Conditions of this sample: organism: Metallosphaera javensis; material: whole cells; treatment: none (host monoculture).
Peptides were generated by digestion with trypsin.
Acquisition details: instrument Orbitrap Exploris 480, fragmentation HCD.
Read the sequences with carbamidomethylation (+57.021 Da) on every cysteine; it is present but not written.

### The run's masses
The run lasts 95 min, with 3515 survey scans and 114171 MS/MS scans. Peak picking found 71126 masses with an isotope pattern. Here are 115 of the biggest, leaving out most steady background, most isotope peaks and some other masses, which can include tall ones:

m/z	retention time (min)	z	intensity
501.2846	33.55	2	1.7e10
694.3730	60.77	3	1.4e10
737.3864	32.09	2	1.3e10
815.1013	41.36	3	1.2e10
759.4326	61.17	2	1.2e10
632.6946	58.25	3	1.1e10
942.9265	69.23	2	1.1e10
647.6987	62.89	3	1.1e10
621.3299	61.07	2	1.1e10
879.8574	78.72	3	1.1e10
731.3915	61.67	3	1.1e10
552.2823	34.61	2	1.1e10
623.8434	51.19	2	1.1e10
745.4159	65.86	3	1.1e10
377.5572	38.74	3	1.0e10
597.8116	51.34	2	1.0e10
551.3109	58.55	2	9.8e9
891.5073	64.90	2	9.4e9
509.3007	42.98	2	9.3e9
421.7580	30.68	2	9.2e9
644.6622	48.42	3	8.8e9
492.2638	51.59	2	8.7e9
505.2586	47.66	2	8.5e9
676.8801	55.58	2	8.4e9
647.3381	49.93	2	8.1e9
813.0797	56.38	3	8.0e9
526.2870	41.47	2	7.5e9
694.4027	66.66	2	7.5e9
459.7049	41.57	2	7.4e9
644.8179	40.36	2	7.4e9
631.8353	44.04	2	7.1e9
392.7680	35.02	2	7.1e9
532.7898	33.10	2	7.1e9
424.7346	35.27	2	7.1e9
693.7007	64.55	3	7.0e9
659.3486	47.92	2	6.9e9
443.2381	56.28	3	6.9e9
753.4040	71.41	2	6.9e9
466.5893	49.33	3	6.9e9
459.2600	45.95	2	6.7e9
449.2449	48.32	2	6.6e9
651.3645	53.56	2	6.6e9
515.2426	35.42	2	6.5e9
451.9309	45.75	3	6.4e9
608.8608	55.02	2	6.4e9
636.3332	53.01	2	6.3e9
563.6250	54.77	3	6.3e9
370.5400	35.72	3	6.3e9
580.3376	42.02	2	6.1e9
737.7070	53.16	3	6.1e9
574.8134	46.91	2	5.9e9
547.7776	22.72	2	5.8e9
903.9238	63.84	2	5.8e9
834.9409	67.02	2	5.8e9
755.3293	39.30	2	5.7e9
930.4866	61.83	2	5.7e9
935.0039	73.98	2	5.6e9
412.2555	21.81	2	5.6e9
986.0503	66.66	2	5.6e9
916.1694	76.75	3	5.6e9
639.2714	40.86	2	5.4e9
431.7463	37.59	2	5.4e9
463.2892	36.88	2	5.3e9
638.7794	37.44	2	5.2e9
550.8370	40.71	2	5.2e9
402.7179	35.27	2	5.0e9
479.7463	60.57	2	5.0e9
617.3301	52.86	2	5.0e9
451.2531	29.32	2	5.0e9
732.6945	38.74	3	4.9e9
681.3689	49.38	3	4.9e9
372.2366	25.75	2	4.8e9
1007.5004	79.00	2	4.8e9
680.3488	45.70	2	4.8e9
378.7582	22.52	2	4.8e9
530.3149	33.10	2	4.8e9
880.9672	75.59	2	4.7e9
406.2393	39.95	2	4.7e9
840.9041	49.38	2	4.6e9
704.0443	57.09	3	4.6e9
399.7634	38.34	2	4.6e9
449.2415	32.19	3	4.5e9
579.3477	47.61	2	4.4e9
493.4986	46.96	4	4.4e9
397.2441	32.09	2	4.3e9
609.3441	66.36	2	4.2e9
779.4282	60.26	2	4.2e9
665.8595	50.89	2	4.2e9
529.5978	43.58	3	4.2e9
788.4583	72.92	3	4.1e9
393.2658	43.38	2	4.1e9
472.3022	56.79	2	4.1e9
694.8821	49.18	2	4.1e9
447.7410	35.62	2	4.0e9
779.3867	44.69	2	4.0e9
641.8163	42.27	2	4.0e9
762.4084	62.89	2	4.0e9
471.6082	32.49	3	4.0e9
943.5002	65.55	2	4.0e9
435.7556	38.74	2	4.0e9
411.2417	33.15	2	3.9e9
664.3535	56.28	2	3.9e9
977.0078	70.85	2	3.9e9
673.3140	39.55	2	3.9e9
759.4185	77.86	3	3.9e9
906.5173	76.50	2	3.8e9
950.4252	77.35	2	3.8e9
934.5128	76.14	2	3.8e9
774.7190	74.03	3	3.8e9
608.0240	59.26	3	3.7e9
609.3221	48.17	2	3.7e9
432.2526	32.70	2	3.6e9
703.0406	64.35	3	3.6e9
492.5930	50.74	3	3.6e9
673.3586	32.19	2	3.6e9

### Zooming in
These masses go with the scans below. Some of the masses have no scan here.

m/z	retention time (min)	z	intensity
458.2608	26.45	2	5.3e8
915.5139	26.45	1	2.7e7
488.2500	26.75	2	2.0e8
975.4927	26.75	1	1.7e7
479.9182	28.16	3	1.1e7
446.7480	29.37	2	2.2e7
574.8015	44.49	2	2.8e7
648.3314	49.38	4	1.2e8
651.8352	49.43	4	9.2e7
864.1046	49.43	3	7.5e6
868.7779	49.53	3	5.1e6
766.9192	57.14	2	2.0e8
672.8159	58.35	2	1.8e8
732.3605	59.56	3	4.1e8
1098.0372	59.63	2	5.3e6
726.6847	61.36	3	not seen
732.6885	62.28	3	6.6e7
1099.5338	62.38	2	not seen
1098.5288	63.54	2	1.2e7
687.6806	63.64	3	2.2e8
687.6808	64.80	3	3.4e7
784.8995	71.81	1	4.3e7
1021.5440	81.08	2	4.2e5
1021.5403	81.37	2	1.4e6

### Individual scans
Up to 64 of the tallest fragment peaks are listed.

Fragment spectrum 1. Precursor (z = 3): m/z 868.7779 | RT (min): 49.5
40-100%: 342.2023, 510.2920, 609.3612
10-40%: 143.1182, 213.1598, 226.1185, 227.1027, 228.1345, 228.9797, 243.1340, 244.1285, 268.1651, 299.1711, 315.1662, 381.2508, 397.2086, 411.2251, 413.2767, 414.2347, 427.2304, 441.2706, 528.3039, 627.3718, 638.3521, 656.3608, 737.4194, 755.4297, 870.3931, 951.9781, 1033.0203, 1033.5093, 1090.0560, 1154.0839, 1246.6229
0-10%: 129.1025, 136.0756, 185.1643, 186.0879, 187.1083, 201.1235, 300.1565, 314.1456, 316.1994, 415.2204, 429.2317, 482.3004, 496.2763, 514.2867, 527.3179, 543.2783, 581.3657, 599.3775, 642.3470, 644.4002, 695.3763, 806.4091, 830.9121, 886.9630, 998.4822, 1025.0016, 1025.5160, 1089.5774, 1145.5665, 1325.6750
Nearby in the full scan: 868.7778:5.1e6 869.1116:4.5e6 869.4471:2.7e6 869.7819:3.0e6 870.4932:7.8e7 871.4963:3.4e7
Ions assigned: y1-H2O 129.1025, Y immonium 136.0756, a2 143.1182, y2-NH3 244.1285, b3 299.1711, b4 427.2304, y5 695.3763, y14++ 886.9630, y16++ 1033.0203, y17++ 1089.5774
Interpretation: IGQQIYELYKDQITTDYEK(+14.02)NK, probability 15%; or IGQQIYELYK(+14.02)DQITTDYEKNK, probability 10%; or IGQQIYELYKD(+14.02)QITTDYEKNK, probability 5%
The doubt is over which residue is modified.

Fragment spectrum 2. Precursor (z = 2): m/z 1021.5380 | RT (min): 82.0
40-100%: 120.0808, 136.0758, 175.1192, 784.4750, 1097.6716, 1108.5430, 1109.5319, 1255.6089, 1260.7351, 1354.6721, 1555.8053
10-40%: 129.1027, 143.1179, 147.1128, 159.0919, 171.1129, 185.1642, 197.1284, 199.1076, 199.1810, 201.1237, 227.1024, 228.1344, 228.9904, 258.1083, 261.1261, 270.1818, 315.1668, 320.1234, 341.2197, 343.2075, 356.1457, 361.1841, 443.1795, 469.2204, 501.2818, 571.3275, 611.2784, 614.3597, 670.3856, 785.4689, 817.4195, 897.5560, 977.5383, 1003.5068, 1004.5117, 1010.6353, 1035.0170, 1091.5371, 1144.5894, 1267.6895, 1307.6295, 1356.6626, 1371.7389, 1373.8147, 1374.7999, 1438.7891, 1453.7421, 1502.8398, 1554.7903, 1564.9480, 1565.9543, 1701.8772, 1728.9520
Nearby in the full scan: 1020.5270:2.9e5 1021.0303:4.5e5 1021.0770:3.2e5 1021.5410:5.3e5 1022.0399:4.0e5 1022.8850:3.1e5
Ions assigned: F immonium 120.0808, a2 143.1179, b2 171.1129, y1 175.1192, internal GVA 228.1344, b3 270.1818, b4 341.2197, y3 361.1841, b6-H2O 571.3275, b7-H2O 670.3856, y8 817.4195, y10-H2O 1003.5068, y10-H2O iso1 1004.5117, y11 1108.5430, y12 1255.6089, y13 1354.6721, y14 1453.7421, y15 1554.7903, y15 iso1 1555.8053, y16 1701.8772
Interpretation: LGVAFTVVFSGFSAQAVADR, probability 99%

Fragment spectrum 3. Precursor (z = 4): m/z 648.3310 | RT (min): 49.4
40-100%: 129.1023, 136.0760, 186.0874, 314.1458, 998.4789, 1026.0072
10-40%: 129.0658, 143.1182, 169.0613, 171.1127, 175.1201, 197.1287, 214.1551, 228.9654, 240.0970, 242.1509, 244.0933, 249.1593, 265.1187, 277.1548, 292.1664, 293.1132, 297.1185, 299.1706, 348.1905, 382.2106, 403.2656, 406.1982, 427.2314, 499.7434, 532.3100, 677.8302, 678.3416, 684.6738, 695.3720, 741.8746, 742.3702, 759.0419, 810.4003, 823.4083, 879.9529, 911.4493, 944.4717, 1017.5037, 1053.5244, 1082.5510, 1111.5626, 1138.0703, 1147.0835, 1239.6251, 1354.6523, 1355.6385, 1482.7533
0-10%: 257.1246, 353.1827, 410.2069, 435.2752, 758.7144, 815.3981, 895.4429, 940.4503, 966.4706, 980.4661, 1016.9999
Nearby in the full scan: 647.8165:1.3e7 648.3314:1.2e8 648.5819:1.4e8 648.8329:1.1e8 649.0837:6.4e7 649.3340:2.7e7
Ions assigned: y1-H2O 129.1023, Y immonium 136.0760, a2 143.1182, b2 171.1127, internal GQ 186.0874, internal QI-CO 214.1551, internal QI 242.1509, internal DQ 244.0933, internal IY-CO 249.1593, internal QQ 257.1246, internal YE-CO 265.1187, internal IY 277.1548, internal YK 292.1664, internal YE 293.1132, b3 299.1706, internal GQQ 314.1458, internal IYE 406.1982, b4-NH3 410.2069, b4 427.2314, y8++ 499.7434, y11++ 677.8302, y12++ 741.8746, y12++ iso1 742.3702, b20+++ 815.3981, y13++ 823.4083, y14++ 879.9529, y15++ 944.4717, y8-H2O 980.4661, y8 998.4789, y16-H2O++ 1016.9999, y16-H2O++ iso1 1017.5037, y16++ 1026.0072, y17++ 1082.5510, y9 1111.5626, y18-NH3++ 1138.0703, y10 1239.6251, y11 1354.6523, y12 1482.7533
Interpretation: IGQQIYELYKDQITTDYEKNK, probability 99%

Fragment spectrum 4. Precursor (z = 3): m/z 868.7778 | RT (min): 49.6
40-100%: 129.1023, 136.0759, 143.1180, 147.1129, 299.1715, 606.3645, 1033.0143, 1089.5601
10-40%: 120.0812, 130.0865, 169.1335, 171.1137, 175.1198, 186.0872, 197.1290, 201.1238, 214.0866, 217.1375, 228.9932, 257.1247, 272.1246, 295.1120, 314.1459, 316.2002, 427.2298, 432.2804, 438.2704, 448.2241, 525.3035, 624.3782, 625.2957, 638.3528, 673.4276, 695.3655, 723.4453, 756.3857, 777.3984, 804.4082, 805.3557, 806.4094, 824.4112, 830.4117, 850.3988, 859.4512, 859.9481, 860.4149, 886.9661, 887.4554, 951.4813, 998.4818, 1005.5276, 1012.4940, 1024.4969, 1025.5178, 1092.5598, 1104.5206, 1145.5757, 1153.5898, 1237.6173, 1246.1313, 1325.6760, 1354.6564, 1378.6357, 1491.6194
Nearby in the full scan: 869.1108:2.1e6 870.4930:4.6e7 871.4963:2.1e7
Against scan 3, the neutral mass is about 14.02 Da heavier. The peaks in common include that scan's b2, b3, b4, y8 and y11. Moved by the same mass, divided by the ion's charge: scan 3's y13++ to 830.4117, y14++ to 886.9661, y15++ to 951.4813, y16++ to 1033.0143, y17++ to 1089.5601.
Ions assigned: y1-H2O 129.1023, y1-NH3 130.0865, Y immonium 136.0759, a2 143.1180, y1 147.1129, b2 171.1137, b3 299.1715, internal GQQ 314.1459, b4 427.2298, y13++ 830.4117, y14++ 886.9661, y15++ 951.4813, y8 998.4818, y16-NH3++ 1024.4969, y16++ 1033.0143, y17++ 1089.5601, y18++ 1153.5898, y20-NH3++ 1237.6173, y20++ 1246.1313, y11 1354.6564
Interpretation: IGQQIYELYK(+14.02)DQITTDYEKNK, probability 60%; or IGQQIYELYKDQITTDYEK(+14.02)NK, probability 15%; or IGQQIYELYKDQITTDYE(+14.02)KNK, probability 5%
The doubt is over which residue is modified.

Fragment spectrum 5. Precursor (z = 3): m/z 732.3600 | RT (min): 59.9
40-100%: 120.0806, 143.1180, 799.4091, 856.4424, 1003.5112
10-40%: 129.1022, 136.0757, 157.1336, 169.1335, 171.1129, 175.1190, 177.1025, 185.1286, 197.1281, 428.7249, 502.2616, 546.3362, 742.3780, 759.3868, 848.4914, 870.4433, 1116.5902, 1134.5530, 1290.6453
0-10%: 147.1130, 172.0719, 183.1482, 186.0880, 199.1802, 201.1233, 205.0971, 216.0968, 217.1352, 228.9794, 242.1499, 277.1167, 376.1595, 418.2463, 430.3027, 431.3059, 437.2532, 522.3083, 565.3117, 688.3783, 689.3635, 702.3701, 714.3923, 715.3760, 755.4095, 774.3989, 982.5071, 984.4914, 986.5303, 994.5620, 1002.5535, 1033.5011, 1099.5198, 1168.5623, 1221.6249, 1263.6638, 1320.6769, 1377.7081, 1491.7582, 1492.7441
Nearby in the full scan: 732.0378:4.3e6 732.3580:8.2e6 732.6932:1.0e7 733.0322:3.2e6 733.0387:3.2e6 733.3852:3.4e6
Ions assigned: F immonium 120.0806, Y immonium 136.0757, a2 143.1180, internal IA-CO 157.1336, b2 171.1129, internal NG 172.0719, y1 175.1190, internal GF-CO 177.1025, internal IA 185.1286, internal GF 205.0971, b3 242.1499, internal FE 277.1167, internal NGGF 376.1595, y7++ 428.7249, y3 437.2532, y8++ 502.2616, y4 565.3117, y12++ 689.3635, y5 702.3701, y6 759.3868, y7 856.4424, y8 1003.5112, y9 1116.5902, y10 1263.6638, y11 1320.6769, y12 1377.7081, y13 1491.7582
Interpretation: GIAGFEENGGFIFPGHQYVR, probability 99%

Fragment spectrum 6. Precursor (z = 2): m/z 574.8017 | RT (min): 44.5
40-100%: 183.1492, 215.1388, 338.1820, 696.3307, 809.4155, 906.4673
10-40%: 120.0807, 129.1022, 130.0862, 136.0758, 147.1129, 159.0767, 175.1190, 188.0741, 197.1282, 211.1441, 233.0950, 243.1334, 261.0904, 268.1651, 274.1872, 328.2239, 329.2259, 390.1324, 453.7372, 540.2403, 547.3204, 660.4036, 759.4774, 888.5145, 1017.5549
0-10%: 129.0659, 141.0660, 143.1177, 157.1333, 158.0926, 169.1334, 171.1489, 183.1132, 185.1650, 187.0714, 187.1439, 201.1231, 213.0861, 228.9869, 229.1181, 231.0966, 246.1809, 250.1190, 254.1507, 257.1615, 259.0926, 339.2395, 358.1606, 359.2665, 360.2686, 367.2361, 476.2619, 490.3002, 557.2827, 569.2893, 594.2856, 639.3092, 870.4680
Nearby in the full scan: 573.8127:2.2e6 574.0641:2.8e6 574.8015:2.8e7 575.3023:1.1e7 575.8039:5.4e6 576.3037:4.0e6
Ions assigned: Y immonium 136.0758, y1-NH3 158.0926, y1 175.1190, internal IP-CO 183.1492, internal IP 211.1441, a2 215.1388, b2 243.1334, internal PLG 268.1651, y2 338.1820, internal PLGV 367.2361, y8++ 453.7372, y4 540.2403, internal PLGVSD 569.2893, y5 639.3092, y6 696.3307, y7 809.4155, y8 906.4673
Interpretation: EIPLGVSDYR, probability 99%

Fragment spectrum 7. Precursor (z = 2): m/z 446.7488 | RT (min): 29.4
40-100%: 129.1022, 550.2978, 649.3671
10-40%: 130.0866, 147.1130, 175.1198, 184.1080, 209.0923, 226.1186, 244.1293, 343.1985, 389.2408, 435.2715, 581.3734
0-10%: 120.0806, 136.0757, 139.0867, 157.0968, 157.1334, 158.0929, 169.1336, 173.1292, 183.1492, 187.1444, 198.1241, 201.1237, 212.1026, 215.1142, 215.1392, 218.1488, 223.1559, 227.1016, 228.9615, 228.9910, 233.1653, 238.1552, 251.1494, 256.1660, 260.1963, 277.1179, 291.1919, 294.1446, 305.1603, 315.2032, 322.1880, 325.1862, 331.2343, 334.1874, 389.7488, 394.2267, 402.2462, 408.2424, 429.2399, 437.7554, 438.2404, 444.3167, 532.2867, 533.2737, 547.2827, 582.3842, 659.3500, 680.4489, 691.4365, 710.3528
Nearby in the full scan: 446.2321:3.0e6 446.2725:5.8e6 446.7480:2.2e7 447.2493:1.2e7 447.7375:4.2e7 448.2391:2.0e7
Ions assigned: F immonium 120.0806, y1-NH3 158.0929, y1 175.1198, b2-H2O 226.1186, b2-NH3 227.1016, b2 244.1293, y2-NH3 305.1603, a3 315.2032, y2 322.1880, y5++ 325.1862, b3 343.1985, y3 435.2715, p-NH3++ 438.2404, y4-H2O 532.2867, y4-NH3 533.2737, y4 550.2978, y5 649.3671
Interpretation: DKVDIFR, probability 95%
Looks chimeric with: NPVHILAK, charge 2, m/z 446.27; its peaks: y1 147.1130, b2 212.1026, y2 218.1488, y3 331.2343, y4 444.3167, y5 581.3734, y6 680.4489

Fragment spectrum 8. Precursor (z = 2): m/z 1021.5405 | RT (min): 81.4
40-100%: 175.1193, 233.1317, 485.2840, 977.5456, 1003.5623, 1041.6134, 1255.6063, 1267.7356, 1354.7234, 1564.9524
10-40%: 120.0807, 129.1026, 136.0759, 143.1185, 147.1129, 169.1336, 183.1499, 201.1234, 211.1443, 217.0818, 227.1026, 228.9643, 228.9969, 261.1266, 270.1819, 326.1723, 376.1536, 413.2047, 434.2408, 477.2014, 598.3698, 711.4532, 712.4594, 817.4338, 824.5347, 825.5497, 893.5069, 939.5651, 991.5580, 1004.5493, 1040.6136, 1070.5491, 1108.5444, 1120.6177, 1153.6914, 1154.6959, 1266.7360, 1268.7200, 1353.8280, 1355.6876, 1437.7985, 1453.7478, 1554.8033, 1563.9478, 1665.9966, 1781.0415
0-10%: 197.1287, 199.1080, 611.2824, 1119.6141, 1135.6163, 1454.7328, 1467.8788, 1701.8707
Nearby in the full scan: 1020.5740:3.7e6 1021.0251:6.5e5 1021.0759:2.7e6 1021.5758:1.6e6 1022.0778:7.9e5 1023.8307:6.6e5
The same precursor as scan 2. The peaks in common include that scan's b3, y1, y11, y12, y14, y15 and y16.
Ions assigned: F immonium 120.0807, a2 143.1185, y1 175.1193, b3 270.1819, b10-H2O 1003.5623, y11 1108.5444, y12 1255.6063, y14 1453.7478, y15 1554.8033, y16 1701.8707
Interpretation: LGVAFTVVFSGFSAQAVADR, probability 90%
Looks chimeric with: M(+15.99)LDTPLSLITDILLPNVR, charge 2, m/z 1020.58; its peaks: b2 261.1266, b3 376.1536, b4 477.2014, y4 485.2840, y5 598.3698, y6 711.4532, y7 824.5347, y8 939.5651, y9 1040.6136, y10 1153.6914, y14 1563.9478

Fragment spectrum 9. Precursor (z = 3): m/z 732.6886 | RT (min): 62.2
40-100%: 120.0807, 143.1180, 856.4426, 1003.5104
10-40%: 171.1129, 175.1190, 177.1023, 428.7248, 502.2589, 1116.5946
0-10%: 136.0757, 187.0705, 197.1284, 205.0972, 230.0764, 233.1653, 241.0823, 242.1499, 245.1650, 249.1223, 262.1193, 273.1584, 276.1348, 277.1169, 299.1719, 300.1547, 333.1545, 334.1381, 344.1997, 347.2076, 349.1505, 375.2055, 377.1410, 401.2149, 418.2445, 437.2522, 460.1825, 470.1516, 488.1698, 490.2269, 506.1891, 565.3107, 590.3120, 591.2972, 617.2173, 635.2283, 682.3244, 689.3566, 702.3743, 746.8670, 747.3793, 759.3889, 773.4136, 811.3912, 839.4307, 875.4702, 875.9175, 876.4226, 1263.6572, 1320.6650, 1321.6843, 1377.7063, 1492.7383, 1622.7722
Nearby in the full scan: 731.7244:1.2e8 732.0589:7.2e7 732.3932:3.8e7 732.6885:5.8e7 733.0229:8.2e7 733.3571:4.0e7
Compared with scan 5, this peptide measures about 0.99 Da heavier. The peaks in common include scan 5's y7, y7++, y8, y8++, y9, y10, y12 and y12++. Moved by the same mass: that scan's y13 to 1492.7383.
Ions assigned: F immonium 120.0807, Y immonium 136.0757, a2 143.1180, b2 171.1129, y1 175.1190, internal GF-CO 177.1023, internal GF 205.0972, internal N(+0.98)GG 230.0764, b3 242.1499, internal FE-CO 249.1223, internal GGF 262.1193, internal AGF 276.1348, internal FE 277.1169, b4 299.1719, internal GFE 334.1381, internal GGFI 375.2055, y7++ 428.7248, y3 437.2522, y8++ 502.2589, y4 565.3107, y12++ 689.3566, y5 702.3743, y13++ 746.8670, y6 759.3889, y14++ 811.3912, y7 856.4426, y15++ 875.9175, y15++ iso1 876.4226, y8 1003.5104, y9 1116.5946, y10 1263.6572, y12 1377.7063, y13 1492.7383
Interpretation: GIAGFEEN(+0.98)GGFIFPGHQYVR, probability 99%

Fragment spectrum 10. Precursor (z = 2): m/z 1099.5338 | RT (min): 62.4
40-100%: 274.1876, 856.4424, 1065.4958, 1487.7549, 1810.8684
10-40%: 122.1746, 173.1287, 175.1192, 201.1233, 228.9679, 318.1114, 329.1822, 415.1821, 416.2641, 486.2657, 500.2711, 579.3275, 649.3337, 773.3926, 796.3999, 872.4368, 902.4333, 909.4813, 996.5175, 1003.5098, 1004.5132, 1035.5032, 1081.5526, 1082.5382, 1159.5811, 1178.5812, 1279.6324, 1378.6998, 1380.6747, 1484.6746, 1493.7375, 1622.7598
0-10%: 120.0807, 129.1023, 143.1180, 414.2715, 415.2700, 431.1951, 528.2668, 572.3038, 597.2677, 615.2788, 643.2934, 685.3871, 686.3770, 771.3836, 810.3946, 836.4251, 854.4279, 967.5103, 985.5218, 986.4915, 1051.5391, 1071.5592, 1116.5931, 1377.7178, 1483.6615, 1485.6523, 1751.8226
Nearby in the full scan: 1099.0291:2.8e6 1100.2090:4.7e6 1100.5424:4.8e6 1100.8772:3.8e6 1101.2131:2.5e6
Ions assigned: F immonium 120.0807, a2 143.1180, y1 175.1192, y2 274.1876, y7 856.4424, y8-NH3 986.4915, y8 1003.5098, y8 iso1 1004.5132, y9 1116.5931, y12 1377.7178
Interpretation: GIAGFEEN(+0.98)GGFIFPGHQYVR via the M+2 peak, probability 80%

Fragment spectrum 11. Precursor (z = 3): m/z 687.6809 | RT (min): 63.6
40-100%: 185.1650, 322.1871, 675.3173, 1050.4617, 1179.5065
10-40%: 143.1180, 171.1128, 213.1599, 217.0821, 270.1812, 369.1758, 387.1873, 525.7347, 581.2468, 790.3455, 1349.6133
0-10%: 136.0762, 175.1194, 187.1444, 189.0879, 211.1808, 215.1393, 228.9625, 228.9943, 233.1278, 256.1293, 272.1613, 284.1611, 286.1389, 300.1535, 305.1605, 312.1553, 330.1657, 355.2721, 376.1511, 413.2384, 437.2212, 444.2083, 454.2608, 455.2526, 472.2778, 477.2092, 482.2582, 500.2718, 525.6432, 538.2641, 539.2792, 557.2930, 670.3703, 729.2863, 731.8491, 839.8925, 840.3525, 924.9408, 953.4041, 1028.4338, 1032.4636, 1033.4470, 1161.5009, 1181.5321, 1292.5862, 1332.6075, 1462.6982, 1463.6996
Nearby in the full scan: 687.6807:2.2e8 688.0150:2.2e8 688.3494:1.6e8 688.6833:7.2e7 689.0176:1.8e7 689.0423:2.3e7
Ions assigned: Y immonium 136.0762, internal GI-CO 143.1180, internal GI 171.1128, y1 175.1194, a2 185.1650, internal TL-CO 187.1444, internal DT-CO 189.0879, b2 213.1599, internal TL 215.1393, internal DT 217.0821, b3 270.1812, internal TLG 272.1613, internal GID 286.1389, internal GIE 300.1535, y2-NH3 305.1605, internal IDT-H2O 312.1553, y2 322.1871, internal IDT 330.1657, internal PYD 376.1511, internal GIDT 387.1873, internal LGIE 413.2384, y3 437.2212, y7++ 477.2092, y8++ 525.7347, y4 538.2641, y9-H2O++ 581.2468, y5 675.3173, internal PYDHTD 729.2863, y12++ 731.8491, y6 790.3455, y14++ 839.8925, y16++ 924.9408, y7 953.4041, y8-H2O 1032.4636, y8-NH3 1033.4470, y8 1050.4617, y9-H2O 1161.5009, y9 1179.5065, y10 1292.5862, y11 1349.6133, y12 1462.6982, y12 iso1 1463.6996
Interpretation: LVGIDTLGIEPYDHTDFR, probability 99%

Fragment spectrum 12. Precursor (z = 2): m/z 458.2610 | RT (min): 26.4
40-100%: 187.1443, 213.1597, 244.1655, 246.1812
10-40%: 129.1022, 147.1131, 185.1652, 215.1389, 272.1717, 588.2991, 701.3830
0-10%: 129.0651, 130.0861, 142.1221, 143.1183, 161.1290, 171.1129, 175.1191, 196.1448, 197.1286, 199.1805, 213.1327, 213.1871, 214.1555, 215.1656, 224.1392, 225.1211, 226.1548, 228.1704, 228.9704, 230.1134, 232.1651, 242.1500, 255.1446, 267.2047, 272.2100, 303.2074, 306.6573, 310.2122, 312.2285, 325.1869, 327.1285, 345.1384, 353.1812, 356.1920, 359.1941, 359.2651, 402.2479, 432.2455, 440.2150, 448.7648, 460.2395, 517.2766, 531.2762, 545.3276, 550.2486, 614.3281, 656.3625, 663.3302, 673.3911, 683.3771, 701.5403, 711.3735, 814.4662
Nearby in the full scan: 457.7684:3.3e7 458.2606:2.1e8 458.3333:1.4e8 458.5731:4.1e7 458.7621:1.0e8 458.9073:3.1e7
Ions assigned: internal GA 129.0651, y1-H2O 129.1022, y1-NH3 130.0861, internal IG-CO 143.1183, y1 147.1131, internal IG 171.1129, a2 187.1443, b2-H2O 197.1286, b2 215.1389, y2-H2O 226.1548, internal GAT 230.1134, internal IGA 242.1500, y2 244.1655, b3-H2O 310.2122, internal GATD 345.1384, y3 359.1941, y4 460.2395, y5 531.2762, y6 588.2991, y7-H2O 683.3771, y7 701.3830, y8 814.4662
Interpretation: TLIGATDPK, probability 99%

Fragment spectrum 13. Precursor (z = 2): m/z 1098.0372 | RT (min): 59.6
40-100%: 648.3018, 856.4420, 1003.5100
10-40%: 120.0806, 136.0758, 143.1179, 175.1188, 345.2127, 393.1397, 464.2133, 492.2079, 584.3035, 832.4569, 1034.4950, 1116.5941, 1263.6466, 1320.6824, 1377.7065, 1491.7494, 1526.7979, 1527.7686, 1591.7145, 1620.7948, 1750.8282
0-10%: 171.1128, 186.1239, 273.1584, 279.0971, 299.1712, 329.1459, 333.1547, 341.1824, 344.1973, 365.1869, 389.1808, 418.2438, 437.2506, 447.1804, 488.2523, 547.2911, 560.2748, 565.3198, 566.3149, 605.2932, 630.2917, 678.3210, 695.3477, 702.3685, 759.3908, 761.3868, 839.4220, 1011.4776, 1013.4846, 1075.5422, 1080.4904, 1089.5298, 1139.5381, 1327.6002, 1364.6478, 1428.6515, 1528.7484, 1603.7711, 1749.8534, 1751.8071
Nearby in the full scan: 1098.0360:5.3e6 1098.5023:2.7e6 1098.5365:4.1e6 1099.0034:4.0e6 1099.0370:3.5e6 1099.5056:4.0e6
Same neutral mass as scan 5, in a different charge state and at about the same time. Shared peaks include scan 5's y5, y6, y7, y8, y9, y11, y12 and y13.
Ions assigned: F immonium 120.0806, Y immonium 136.0758, a2 143.1179, b2 171.1128, y1 175.1188, b4 299.1712, y3 437.2506, y5 702.3685, y6 759.3908, y7-NH3 839.4220, y7 856.4420, y8 1003.5100, p-NH3++ 1089.5298, y9 1116.5941, y11 1320.6824, y12 1377.7065, y13 1491.7494, y14-NH3 1603.7711, y14 1620.7948
Interpretation: GIAGFEENGGFIFPGHQYVR, probability 99%

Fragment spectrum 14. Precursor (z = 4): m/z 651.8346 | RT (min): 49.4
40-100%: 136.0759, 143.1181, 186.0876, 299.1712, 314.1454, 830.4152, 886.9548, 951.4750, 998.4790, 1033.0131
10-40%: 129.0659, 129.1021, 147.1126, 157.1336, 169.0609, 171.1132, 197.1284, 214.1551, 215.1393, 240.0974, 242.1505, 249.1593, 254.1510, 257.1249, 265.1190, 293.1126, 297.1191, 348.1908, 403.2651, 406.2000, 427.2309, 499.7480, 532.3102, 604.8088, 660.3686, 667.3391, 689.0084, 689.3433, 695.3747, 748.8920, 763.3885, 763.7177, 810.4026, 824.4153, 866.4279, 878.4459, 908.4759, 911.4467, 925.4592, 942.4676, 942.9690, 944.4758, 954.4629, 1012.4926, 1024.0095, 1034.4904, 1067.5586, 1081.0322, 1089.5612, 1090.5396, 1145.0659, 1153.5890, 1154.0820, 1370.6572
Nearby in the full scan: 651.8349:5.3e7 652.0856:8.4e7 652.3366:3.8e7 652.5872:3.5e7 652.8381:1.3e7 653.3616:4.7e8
Relative to scan 3, the neutral mass is about 14.01 Da heavier. Recurring here: scan 3's b2, b3 and b4. Moved by the same mass, divided by the ion's charge: that scan's y8 to 1012.4926, y12++ to 748.8920, y13++ to 830.4152, y14++ to 886.9548, y15++ to 951.4750.
Ions assigned: y1-H2O 129.1021, Y immonium 136.0759, a2 143.1181, y1 147.1126, b2 171.1132, internal GQ 186.0876, internal IT-H2O 197.1284, internal QI-CO 214.1551, internal IT 215.1393, internal QI 242.1505, internal QQ 257.1249, internal YE-CO 265.1190, internal YE 293.1126, b3 299.1712, internal GQQ 314.1454, y5++ 348.1908, y3 403.2651, internal IYE 406.2000, b4 427.2309, y4 532.3102, b11-H2O++ 667.3391, y16+++ 689.0084, y16+++ iso1 689.3433, y5 695.3747, y12++ 748.8920, y6 810.4026, y13++ 830.4152, y14-NH3++ 878.4459, y14++ 886.9548, y7 911.4467, y15-H2O++ 942.4676, y15-NH3++ 942.9690, y15++ 951.4750, y8 1012.4926, y16-H2O++ 1024.0095, y16++ 1033.0131, y17-NH3++ 1081.0322, y17++ 1089.5612, b9-H2O 1090.5396, y18-NH3++ 1145.0659, y18++ 1153.5890, y18++ iso1 1154.0820
Interpretation: IGQQIYELYKDQITTDYEK(+14.02)NK, probability 85%

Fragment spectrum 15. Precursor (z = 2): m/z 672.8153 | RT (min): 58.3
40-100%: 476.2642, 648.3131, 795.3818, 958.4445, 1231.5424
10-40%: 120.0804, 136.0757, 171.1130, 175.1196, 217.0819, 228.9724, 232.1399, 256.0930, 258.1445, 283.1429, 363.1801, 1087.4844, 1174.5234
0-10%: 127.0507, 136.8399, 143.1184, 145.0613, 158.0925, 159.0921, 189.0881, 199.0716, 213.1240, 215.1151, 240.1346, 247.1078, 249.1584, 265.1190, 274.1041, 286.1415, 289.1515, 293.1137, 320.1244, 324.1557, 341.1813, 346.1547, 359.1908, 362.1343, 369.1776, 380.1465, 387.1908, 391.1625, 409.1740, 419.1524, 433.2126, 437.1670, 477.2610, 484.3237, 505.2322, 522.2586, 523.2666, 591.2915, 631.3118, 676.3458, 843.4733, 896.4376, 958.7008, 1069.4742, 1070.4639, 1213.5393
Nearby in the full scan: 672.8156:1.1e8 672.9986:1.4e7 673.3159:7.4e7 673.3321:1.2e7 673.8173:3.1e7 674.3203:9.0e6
Ions assigned: F immonium 120.0804, internal GS-H2O 127.0507, Y immonium 136.0757, a2 143.1184, internal GS 145.0613, y1-NH3 158.0925, b2 171.1130, y1 175.1196, internal SE-CO 189.0881, internal SE-H2O 199.0716, y2-NH3 215.1151, internal SE 217.0819, y2 232.1399, b3-H2O 240.1346, internal GSE-H2O 256.0930, b3 258.1445, internal EY-CO 265.1190, internal GSE 274.1041, internal GDL 286.1415, internal EY 293.1137, internal FGD 320.1244, y3-NH3 346.1547, a4 359.1908, internal SEY-H2O 362.1343, y3 363.1801, b4-H2O 369.1776, internal SEY 380.1465, b4 387.1908, internal GSEY 437.1670, y4 476.2642, y5 591.2915, y6 648.3131, y7 795.3818, y8 958.4445, y9-H2O 1069.4742, y9-NH3 1070.4639, y9 1087.4844, y10 1174.5234, y11-H2O 1213.5393, y11 1231.5424
Interpretation: IGSEYFGDLMGR, probability 99%

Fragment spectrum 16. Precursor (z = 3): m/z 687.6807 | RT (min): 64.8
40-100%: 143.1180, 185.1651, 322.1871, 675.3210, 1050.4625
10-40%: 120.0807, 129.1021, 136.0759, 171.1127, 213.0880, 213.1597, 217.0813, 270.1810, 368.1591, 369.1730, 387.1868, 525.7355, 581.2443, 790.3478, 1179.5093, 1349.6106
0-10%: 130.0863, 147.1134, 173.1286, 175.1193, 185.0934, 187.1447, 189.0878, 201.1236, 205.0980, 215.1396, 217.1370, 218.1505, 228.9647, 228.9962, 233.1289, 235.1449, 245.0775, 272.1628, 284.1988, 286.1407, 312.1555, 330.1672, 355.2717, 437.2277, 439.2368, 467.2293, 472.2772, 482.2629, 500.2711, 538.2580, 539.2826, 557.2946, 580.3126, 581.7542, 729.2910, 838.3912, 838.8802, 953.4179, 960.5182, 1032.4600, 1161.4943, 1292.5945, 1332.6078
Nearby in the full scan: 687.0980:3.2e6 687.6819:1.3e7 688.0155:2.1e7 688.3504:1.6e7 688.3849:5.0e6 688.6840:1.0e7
The same precursor as scan 11. Recurring here: scan 11's y5, y6, y7, y8, y8++, y9, y10 and y11.
Ions assigned: F immonium 120.0807, Y immonium 136.0759, internal GI-CO 143.1180, internal GI 171.1127, y1 175.1193, a2 185.1651, internal TL-CO 187.1447, internal DT-CO 189.0878, b2 213.1597, internal TL 215.1396, internal DT 217.0813, b3 270.1810, internal TLG 272.1628, internal LGI 284.1988, internal GID 286.1407, internal IDT-H2O 312.1555, y2 322.1871, internal IDT 330.1672, internal GIDT 387.1868, y8++ 525.7355, y4 538.2580, y5 675.3210, y6 790.3478, y7 953.4179, y8-H2O 1032.4600, y8 1050.4625, y9-H2O 1161.4943, y9 1179.5093, y10 1292.5945, y11 1349.6106
Interpretation: LVGIDTLGIEPYDHTDFR, probability 99%

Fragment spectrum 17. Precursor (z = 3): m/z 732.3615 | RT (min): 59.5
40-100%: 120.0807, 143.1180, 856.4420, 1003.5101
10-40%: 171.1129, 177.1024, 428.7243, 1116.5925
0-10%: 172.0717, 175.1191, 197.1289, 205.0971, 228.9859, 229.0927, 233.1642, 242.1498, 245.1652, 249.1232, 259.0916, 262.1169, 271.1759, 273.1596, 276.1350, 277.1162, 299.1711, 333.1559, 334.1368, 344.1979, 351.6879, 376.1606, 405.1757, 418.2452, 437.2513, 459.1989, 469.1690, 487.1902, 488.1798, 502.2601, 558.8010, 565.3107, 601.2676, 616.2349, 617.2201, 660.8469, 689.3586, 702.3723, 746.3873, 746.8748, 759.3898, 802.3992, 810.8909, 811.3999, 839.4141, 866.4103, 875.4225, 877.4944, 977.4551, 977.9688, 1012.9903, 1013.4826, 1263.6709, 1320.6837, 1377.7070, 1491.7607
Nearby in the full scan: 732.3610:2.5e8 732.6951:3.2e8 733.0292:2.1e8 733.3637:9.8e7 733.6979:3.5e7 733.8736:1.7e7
The same neutral mass as scan 13, in a different charge state and at about the same time. Recurring here: scan 13's y5, y6, y7, y8, y9, y11, y12 and y13.
Ions assigned: F immonium 120.0807, a2 143.1180, b2 171.1129, internal NG 172.0717, y1 175.1191, internal GF-CO 177.1024, internal GF 205.0971, internal NGG 229.0927, b3 242.1498, internal FE-CO 249.1232, internal EE 259.0916, internal GGF 262.1169, a4 271.1759, internal AGF 276.1350, internal FE 277.1162, b4 299.1711, y5++ 351.6879, internal NGGF 376.1606, internal AGFE 405.1757, y7++ 428.7243, y3 437.2513, y8++ 502.2601, y9++ 558.8010, y4 565.3107, y11++ 660.8469, y12++ 689.3586, y5 702.3723, y6 759.3898, y7-NH3 839.4141, y7 856.4420, y15-H2O++ 866.4103, y15++ 875.4225, y8 1003.5101, y18++ 1012.9903, y9 1116.5925, y10 1263.6709, y11 1320.6837, y12 1377.7070, y13 1491.7607
Interpretation: GIAGFEENGGFIFPGHQYVR, probability 99%

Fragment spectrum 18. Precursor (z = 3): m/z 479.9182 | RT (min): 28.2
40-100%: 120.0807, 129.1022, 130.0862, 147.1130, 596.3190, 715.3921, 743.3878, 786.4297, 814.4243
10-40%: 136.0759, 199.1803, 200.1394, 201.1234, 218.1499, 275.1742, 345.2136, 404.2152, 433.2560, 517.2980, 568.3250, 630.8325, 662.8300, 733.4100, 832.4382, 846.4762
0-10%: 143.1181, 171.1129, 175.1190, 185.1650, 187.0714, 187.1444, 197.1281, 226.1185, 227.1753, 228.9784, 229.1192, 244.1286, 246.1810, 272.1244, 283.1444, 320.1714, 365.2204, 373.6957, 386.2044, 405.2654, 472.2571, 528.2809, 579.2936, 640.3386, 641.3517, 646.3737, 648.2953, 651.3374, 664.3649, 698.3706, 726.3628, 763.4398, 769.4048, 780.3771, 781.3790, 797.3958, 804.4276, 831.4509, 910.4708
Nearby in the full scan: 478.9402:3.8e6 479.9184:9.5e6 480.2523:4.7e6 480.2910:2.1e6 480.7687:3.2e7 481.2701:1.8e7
Ions assigned: F immonium 120.0807, y1-H2O 129.1022, y1-NH3 130.0862, a2 143.1181, y1 147.1130, b2 171.1129, y2-H2O 200.1394, y2-NH3 201.1234, y2 218.1499, y3 275.1742, y4-H2O 386.2044, y4 404.2152, y5 517.2980, b5 528.2809, y12-CH4SO++ 630.8325, y12++ 662.8300, y6 664.3649, y7 763.4398, y8-CH4SO 846.4762, y8 910.4708
Interpretation: IGNDKM(+15.99)VFIEGAK, probability 99%
Looks chimeric with: RYLYFAK, charge 2, m/z 480.77; its peaks: b2 320.1714, y3 365.2204, b3 433.2560, b4 596.3190, b5 743.3878, y6 804.4276, b6 814.4243

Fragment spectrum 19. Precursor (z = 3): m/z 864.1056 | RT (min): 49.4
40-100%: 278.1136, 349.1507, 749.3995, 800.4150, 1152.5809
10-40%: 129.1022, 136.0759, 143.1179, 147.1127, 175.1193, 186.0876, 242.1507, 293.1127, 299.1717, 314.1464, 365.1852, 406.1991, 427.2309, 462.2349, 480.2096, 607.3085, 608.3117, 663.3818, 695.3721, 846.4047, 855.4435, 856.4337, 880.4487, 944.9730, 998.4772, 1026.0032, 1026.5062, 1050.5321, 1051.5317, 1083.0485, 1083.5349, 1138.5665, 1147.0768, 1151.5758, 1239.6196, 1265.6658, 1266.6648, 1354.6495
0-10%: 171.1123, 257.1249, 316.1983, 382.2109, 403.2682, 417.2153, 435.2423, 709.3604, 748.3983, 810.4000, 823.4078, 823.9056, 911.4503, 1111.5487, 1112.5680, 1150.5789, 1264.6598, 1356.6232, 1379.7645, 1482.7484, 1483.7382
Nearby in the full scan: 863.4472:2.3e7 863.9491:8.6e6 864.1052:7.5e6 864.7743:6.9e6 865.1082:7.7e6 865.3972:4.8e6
Same neutral mass as scan 3, in a different charge state and at about the same time. Shared peaks include scan 3's b3, b4, y8, y10, y11, y12, y13++ and y16++.
Ions assigned: y1-H2O 129.1022, Y immonium 136.0759, a2 143.1179, y1 147.1127, b2 171.1123, b3 299.1717, b4 427.2309, y13++ 823.4078, y13++ iso1 823.9056, y8 998.4772, y16++ 1026.0032, y16++ iso1 1026.5062, y10 1239.6196, y11 1354.6495, y12 1482.7484
Interpretation: IGQQIYELYKDQITTDYEKNK, probability 99%
Looks chimeric with: YNALITGGNITPEYAK, charge 2, m/z 862.95; its peaks: b2 278.1136, b3 349.1507, b4 462.2349, y5 607.3085, y11 1150.5789

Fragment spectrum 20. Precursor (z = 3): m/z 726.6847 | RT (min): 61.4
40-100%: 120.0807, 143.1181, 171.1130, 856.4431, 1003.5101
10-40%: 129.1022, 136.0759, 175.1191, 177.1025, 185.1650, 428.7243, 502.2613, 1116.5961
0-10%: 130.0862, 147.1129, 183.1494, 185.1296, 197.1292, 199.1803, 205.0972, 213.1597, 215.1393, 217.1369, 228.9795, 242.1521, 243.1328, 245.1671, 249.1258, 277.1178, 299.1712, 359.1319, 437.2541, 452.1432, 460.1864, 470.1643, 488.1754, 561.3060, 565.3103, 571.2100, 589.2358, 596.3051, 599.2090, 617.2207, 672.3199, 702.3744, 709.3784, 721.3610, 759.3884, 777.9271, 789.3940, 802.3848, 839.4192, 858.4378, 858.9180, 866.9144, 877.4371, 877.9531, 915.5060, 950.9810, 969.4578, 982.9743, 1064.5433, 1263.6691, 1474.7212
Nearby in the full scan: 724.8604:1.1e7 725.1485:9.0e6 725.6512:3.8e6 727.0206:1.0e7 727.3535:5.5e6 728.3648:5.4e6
Relative to scan 5, the neutral mass is about 17.03 Da lighter. The peaks in common include scan 5's y5, y6, y7, y7++, y8, y8++, y9 and y10. Moved by the same mass: that scan's y13 to 1474.7212.
Ions assigned: F immonium 120.0807, Y immonium 136.0759, a2 143.1181, b2 171.1130, y1 175.1191, internal GF-CO 177.1025, internal IA 185.1296, internal GF 205.0972, b3 242.1521, internal FE-CO 249.1258, internal FE 277.1178, b4 299.1712, y7++ 428.7243, y3 437.2541, y8++ 502.2613, y4 565.3103, y5 702.3744, y6 759.3884, y14++ 802.3848, y7-NH3 839.4192, y7 856.4431, y15++ 866.9144, y8 1003.5101, y9 1116.5961, y10 1263.6691, y13 1474.7212
Interpretation: GIAGFEEN(-17.03)GGFIFPGHQYVR, probability 70%

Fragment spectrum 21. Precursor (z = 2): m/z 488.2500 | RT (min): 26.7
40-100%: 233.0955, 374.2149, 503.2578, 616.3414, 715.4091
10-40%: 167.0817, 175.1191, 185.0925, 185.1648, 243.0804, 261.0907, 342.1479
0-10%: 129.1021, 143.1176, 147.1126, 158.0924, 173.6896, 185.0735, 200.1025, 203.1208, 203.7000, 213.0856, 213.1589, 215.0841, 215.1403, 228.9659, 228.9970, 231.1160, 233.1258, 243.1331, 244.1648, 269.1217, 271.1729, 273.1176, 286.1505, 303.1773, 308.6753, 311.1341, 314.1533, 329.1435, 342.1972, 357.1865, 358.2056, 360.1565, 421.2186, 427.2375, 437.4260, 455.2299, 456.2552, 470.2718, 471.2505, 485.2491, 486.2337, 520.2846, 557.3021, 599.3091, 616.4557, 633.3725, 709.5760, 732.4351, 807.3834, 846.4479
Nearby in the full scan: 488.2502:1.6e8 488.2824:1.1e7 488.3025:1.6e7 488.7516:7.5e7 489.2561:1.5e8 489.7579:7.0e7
Ions assigned: y1-NH3 158.0924, y1 175.1191, internal VI-CO 185.1648, internal AQ 200.1025, internal MV-CO 203.1208, internal VI 213.1589, internal IE-CO 215.1403, internal MV 231.1160, a2 233.0955, b2-H2O 243.0804, internal IE 243.1331, b2 261.0907, y2-NH3 286.1505, y2 303.1773, y5++ 308.6753, internal EAQ-H2O 311.1341, internal EAQ 329.1435, b3-H2O 342.1479, y3-NH3 357.1865, y6++ 358.2056, b3 360.1565, y3 374.2149, b4-H2O 455.2299, y4-H2O 485.2491, y4-NH3 486.2337, y4 503.2578, y5-NH3 599.3091, y5 616.3414, y6 715.4091, y7 846.4479
Interpretation: EMVIEAQR, probability 99%

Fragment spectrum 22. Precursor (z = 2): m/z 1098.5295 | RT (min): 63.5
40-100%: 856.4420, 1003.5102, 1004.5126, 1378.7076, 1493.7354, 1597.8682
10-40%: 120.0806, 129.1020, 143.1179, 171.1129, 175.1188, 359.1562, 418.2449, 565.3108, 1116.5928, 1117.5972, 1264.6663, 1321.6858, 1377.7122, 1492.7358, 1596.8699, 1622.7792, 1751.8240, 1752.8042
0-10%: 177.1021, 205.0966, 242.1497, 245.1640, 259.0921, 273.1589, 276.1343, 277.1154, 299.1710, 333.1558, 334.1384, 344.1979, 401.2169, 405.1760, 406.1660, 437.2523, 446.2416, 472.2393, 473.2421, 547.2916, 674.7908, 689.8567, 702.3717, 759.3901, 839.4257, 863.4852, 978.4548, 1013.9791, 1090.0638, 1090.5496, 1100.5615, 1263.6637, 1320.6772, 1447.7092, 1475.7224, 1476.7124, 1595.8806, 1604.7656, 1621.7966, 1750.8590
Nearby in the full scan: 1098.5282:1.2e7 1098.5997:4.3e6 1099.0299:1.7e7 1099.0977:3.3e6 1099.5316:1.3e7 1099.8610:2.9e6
Same neutral mass as scan 9, in a different charge state. The peaks in common include that scan's y5, y6, y7, y8, y9, y10, y12 and y13.
Ions assigned: F immonium 120.0806, a2 143.1179, b2 171.1129, y1 175.1188, internal GF-CO 177.1021, internal GF 205.0966, b3 242.1497, internal EE 259.0921, internal AGF 276.1343, b4 299.1710, internal GFE 334.1384, internal AGFE 405.1760, a5 418.2449, y3 437.2523, b5 446.2416, y4 565.3108, y5 702.3717, y6 759.3901, y7-NH3 839.4257, y7 856.4420, y8 1003.5102, y8 iso1 1004.5126, y9 1116.5928, y10 1263.6637, y11 1320.6772, y12 1377.7122, y13-NH3 1475.7224, y13 1492.7358, y14-NH3 1604.7656
Interpretation: GIAGFEEN(+0.98)GGFIFPGHQYVR, probability 85%

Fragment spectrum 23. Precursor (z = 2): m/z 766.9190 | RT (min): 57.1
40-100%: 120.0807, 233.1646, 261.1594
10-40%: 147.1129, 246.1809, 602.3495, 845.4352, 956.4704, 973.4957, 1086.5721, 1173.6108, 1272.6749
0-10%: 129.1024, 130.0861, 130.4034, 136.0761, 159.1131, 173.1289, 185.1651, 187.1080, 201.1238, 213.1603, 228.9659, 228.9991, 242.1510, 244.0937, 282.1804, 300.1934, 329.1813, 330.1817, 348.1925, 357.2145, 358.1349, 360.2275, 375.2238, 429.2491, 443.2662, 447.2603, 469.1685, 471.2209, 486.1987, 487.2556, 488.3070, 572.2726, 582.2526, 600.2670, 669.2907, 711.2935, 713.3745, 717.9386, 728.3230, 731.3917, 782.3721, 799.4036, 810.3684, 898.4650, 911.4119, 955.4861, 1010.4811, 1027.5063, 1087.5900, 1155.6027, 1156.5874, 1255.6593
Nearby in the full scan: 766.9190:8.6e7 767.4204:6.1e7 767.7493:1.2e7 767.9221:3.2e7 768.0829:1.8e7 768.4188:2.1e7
Ions assigned: F immonium 120.0807, y1-H2O 129.1024, y1-NH3 130.0861, y1 147.1129, internal VS-CO 159.1131, internal SL-CO 173.1289, internal IV-CO 185.1651, internal VS 187.1080, internal SL 201.1238, internal IV 213.1603, a2 233.1646, internal LQ 242.1510, internal NE 244.0937, y2 246.1809, b2 261.1594, internal IVS-H2O 282.1804, internal IVS 300.1934, internal SLQ 329.1813, y3-H2O 357.2145, internal NEN 358.1349, b3 360.2275, y3 375.2238, b4-H2O 429.2491, b4 447.2603, internal NENI 471.2209, y8++ 487.2556, y4 488.3070, y5 602.3495, y6 731.3917, y7 845.4352, y8-H2O 955.4861, y8-NH3 956.4704, y8 973.4957, y9 1086.5721, y10-H2O 1155.6027, y10-NH3 1156.5874, y10 1173.6108, y11-NH3 1255.6593, y11 1272.6749
Interpretation: FIVSLQNENIEVK, probability 99%

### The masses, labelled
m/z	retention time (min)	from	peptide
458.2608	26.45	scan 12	TLIGATDPK
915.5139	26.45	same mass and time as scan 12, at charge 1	TLIGATDPK
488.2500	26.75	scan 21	EMVIEAQR
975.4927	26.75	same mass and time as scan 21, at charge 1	EMVIEAQR
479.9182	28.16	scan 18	IGNDKM(+15.99)VFIEGAK
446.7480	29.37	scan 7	DKVDIFR
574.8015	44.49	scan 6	EIPLGVSDYR
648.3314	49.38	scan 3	IGQQIYELYKDQITTDYEKNK
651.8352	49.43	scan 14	IGQQIYELYKDQITTDYEK(+14.02)NK
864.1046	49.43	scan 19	IGQQIYELYKDQITTDYEKNK
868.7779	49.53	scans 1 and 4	IGQQIYELYK(+14.02)DQITTDYEKNK (site uncertain)
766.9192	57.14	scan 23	FIVSLQNENIEVK
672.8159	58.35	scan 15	IGSEYFGDLMGR
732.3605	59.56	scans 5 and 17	GIAGFEENGGFIFPGHQYVR
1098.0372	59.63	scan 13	GIAGFEENGGFIFPGHQYVR
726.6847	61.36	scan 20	GIAGFEEN(-17.03)GGFIFPGHQYVR (uncertain)
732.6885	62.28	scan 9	GIAGFEEN(+0.98)GGFIFPGHQYVR
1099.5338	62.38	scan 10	GIAGFEEN(+0.98)GGFIFPGHQYVR via the M+2 peak (uncertain)
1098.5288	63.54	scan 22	GIAGFEEN(+0.98)GGFIFPGHQYVR
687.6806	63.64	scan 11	LVGIDTLGIEPYDHTDFR
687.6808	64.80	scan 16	LVGIDTLGIEPYDHTDFR
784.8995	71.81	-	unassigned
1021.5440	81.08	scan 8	LGVAFTVVFSGFSAQAVADR
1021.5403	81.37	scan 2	LGVAFTVVFSGFSAQAVADR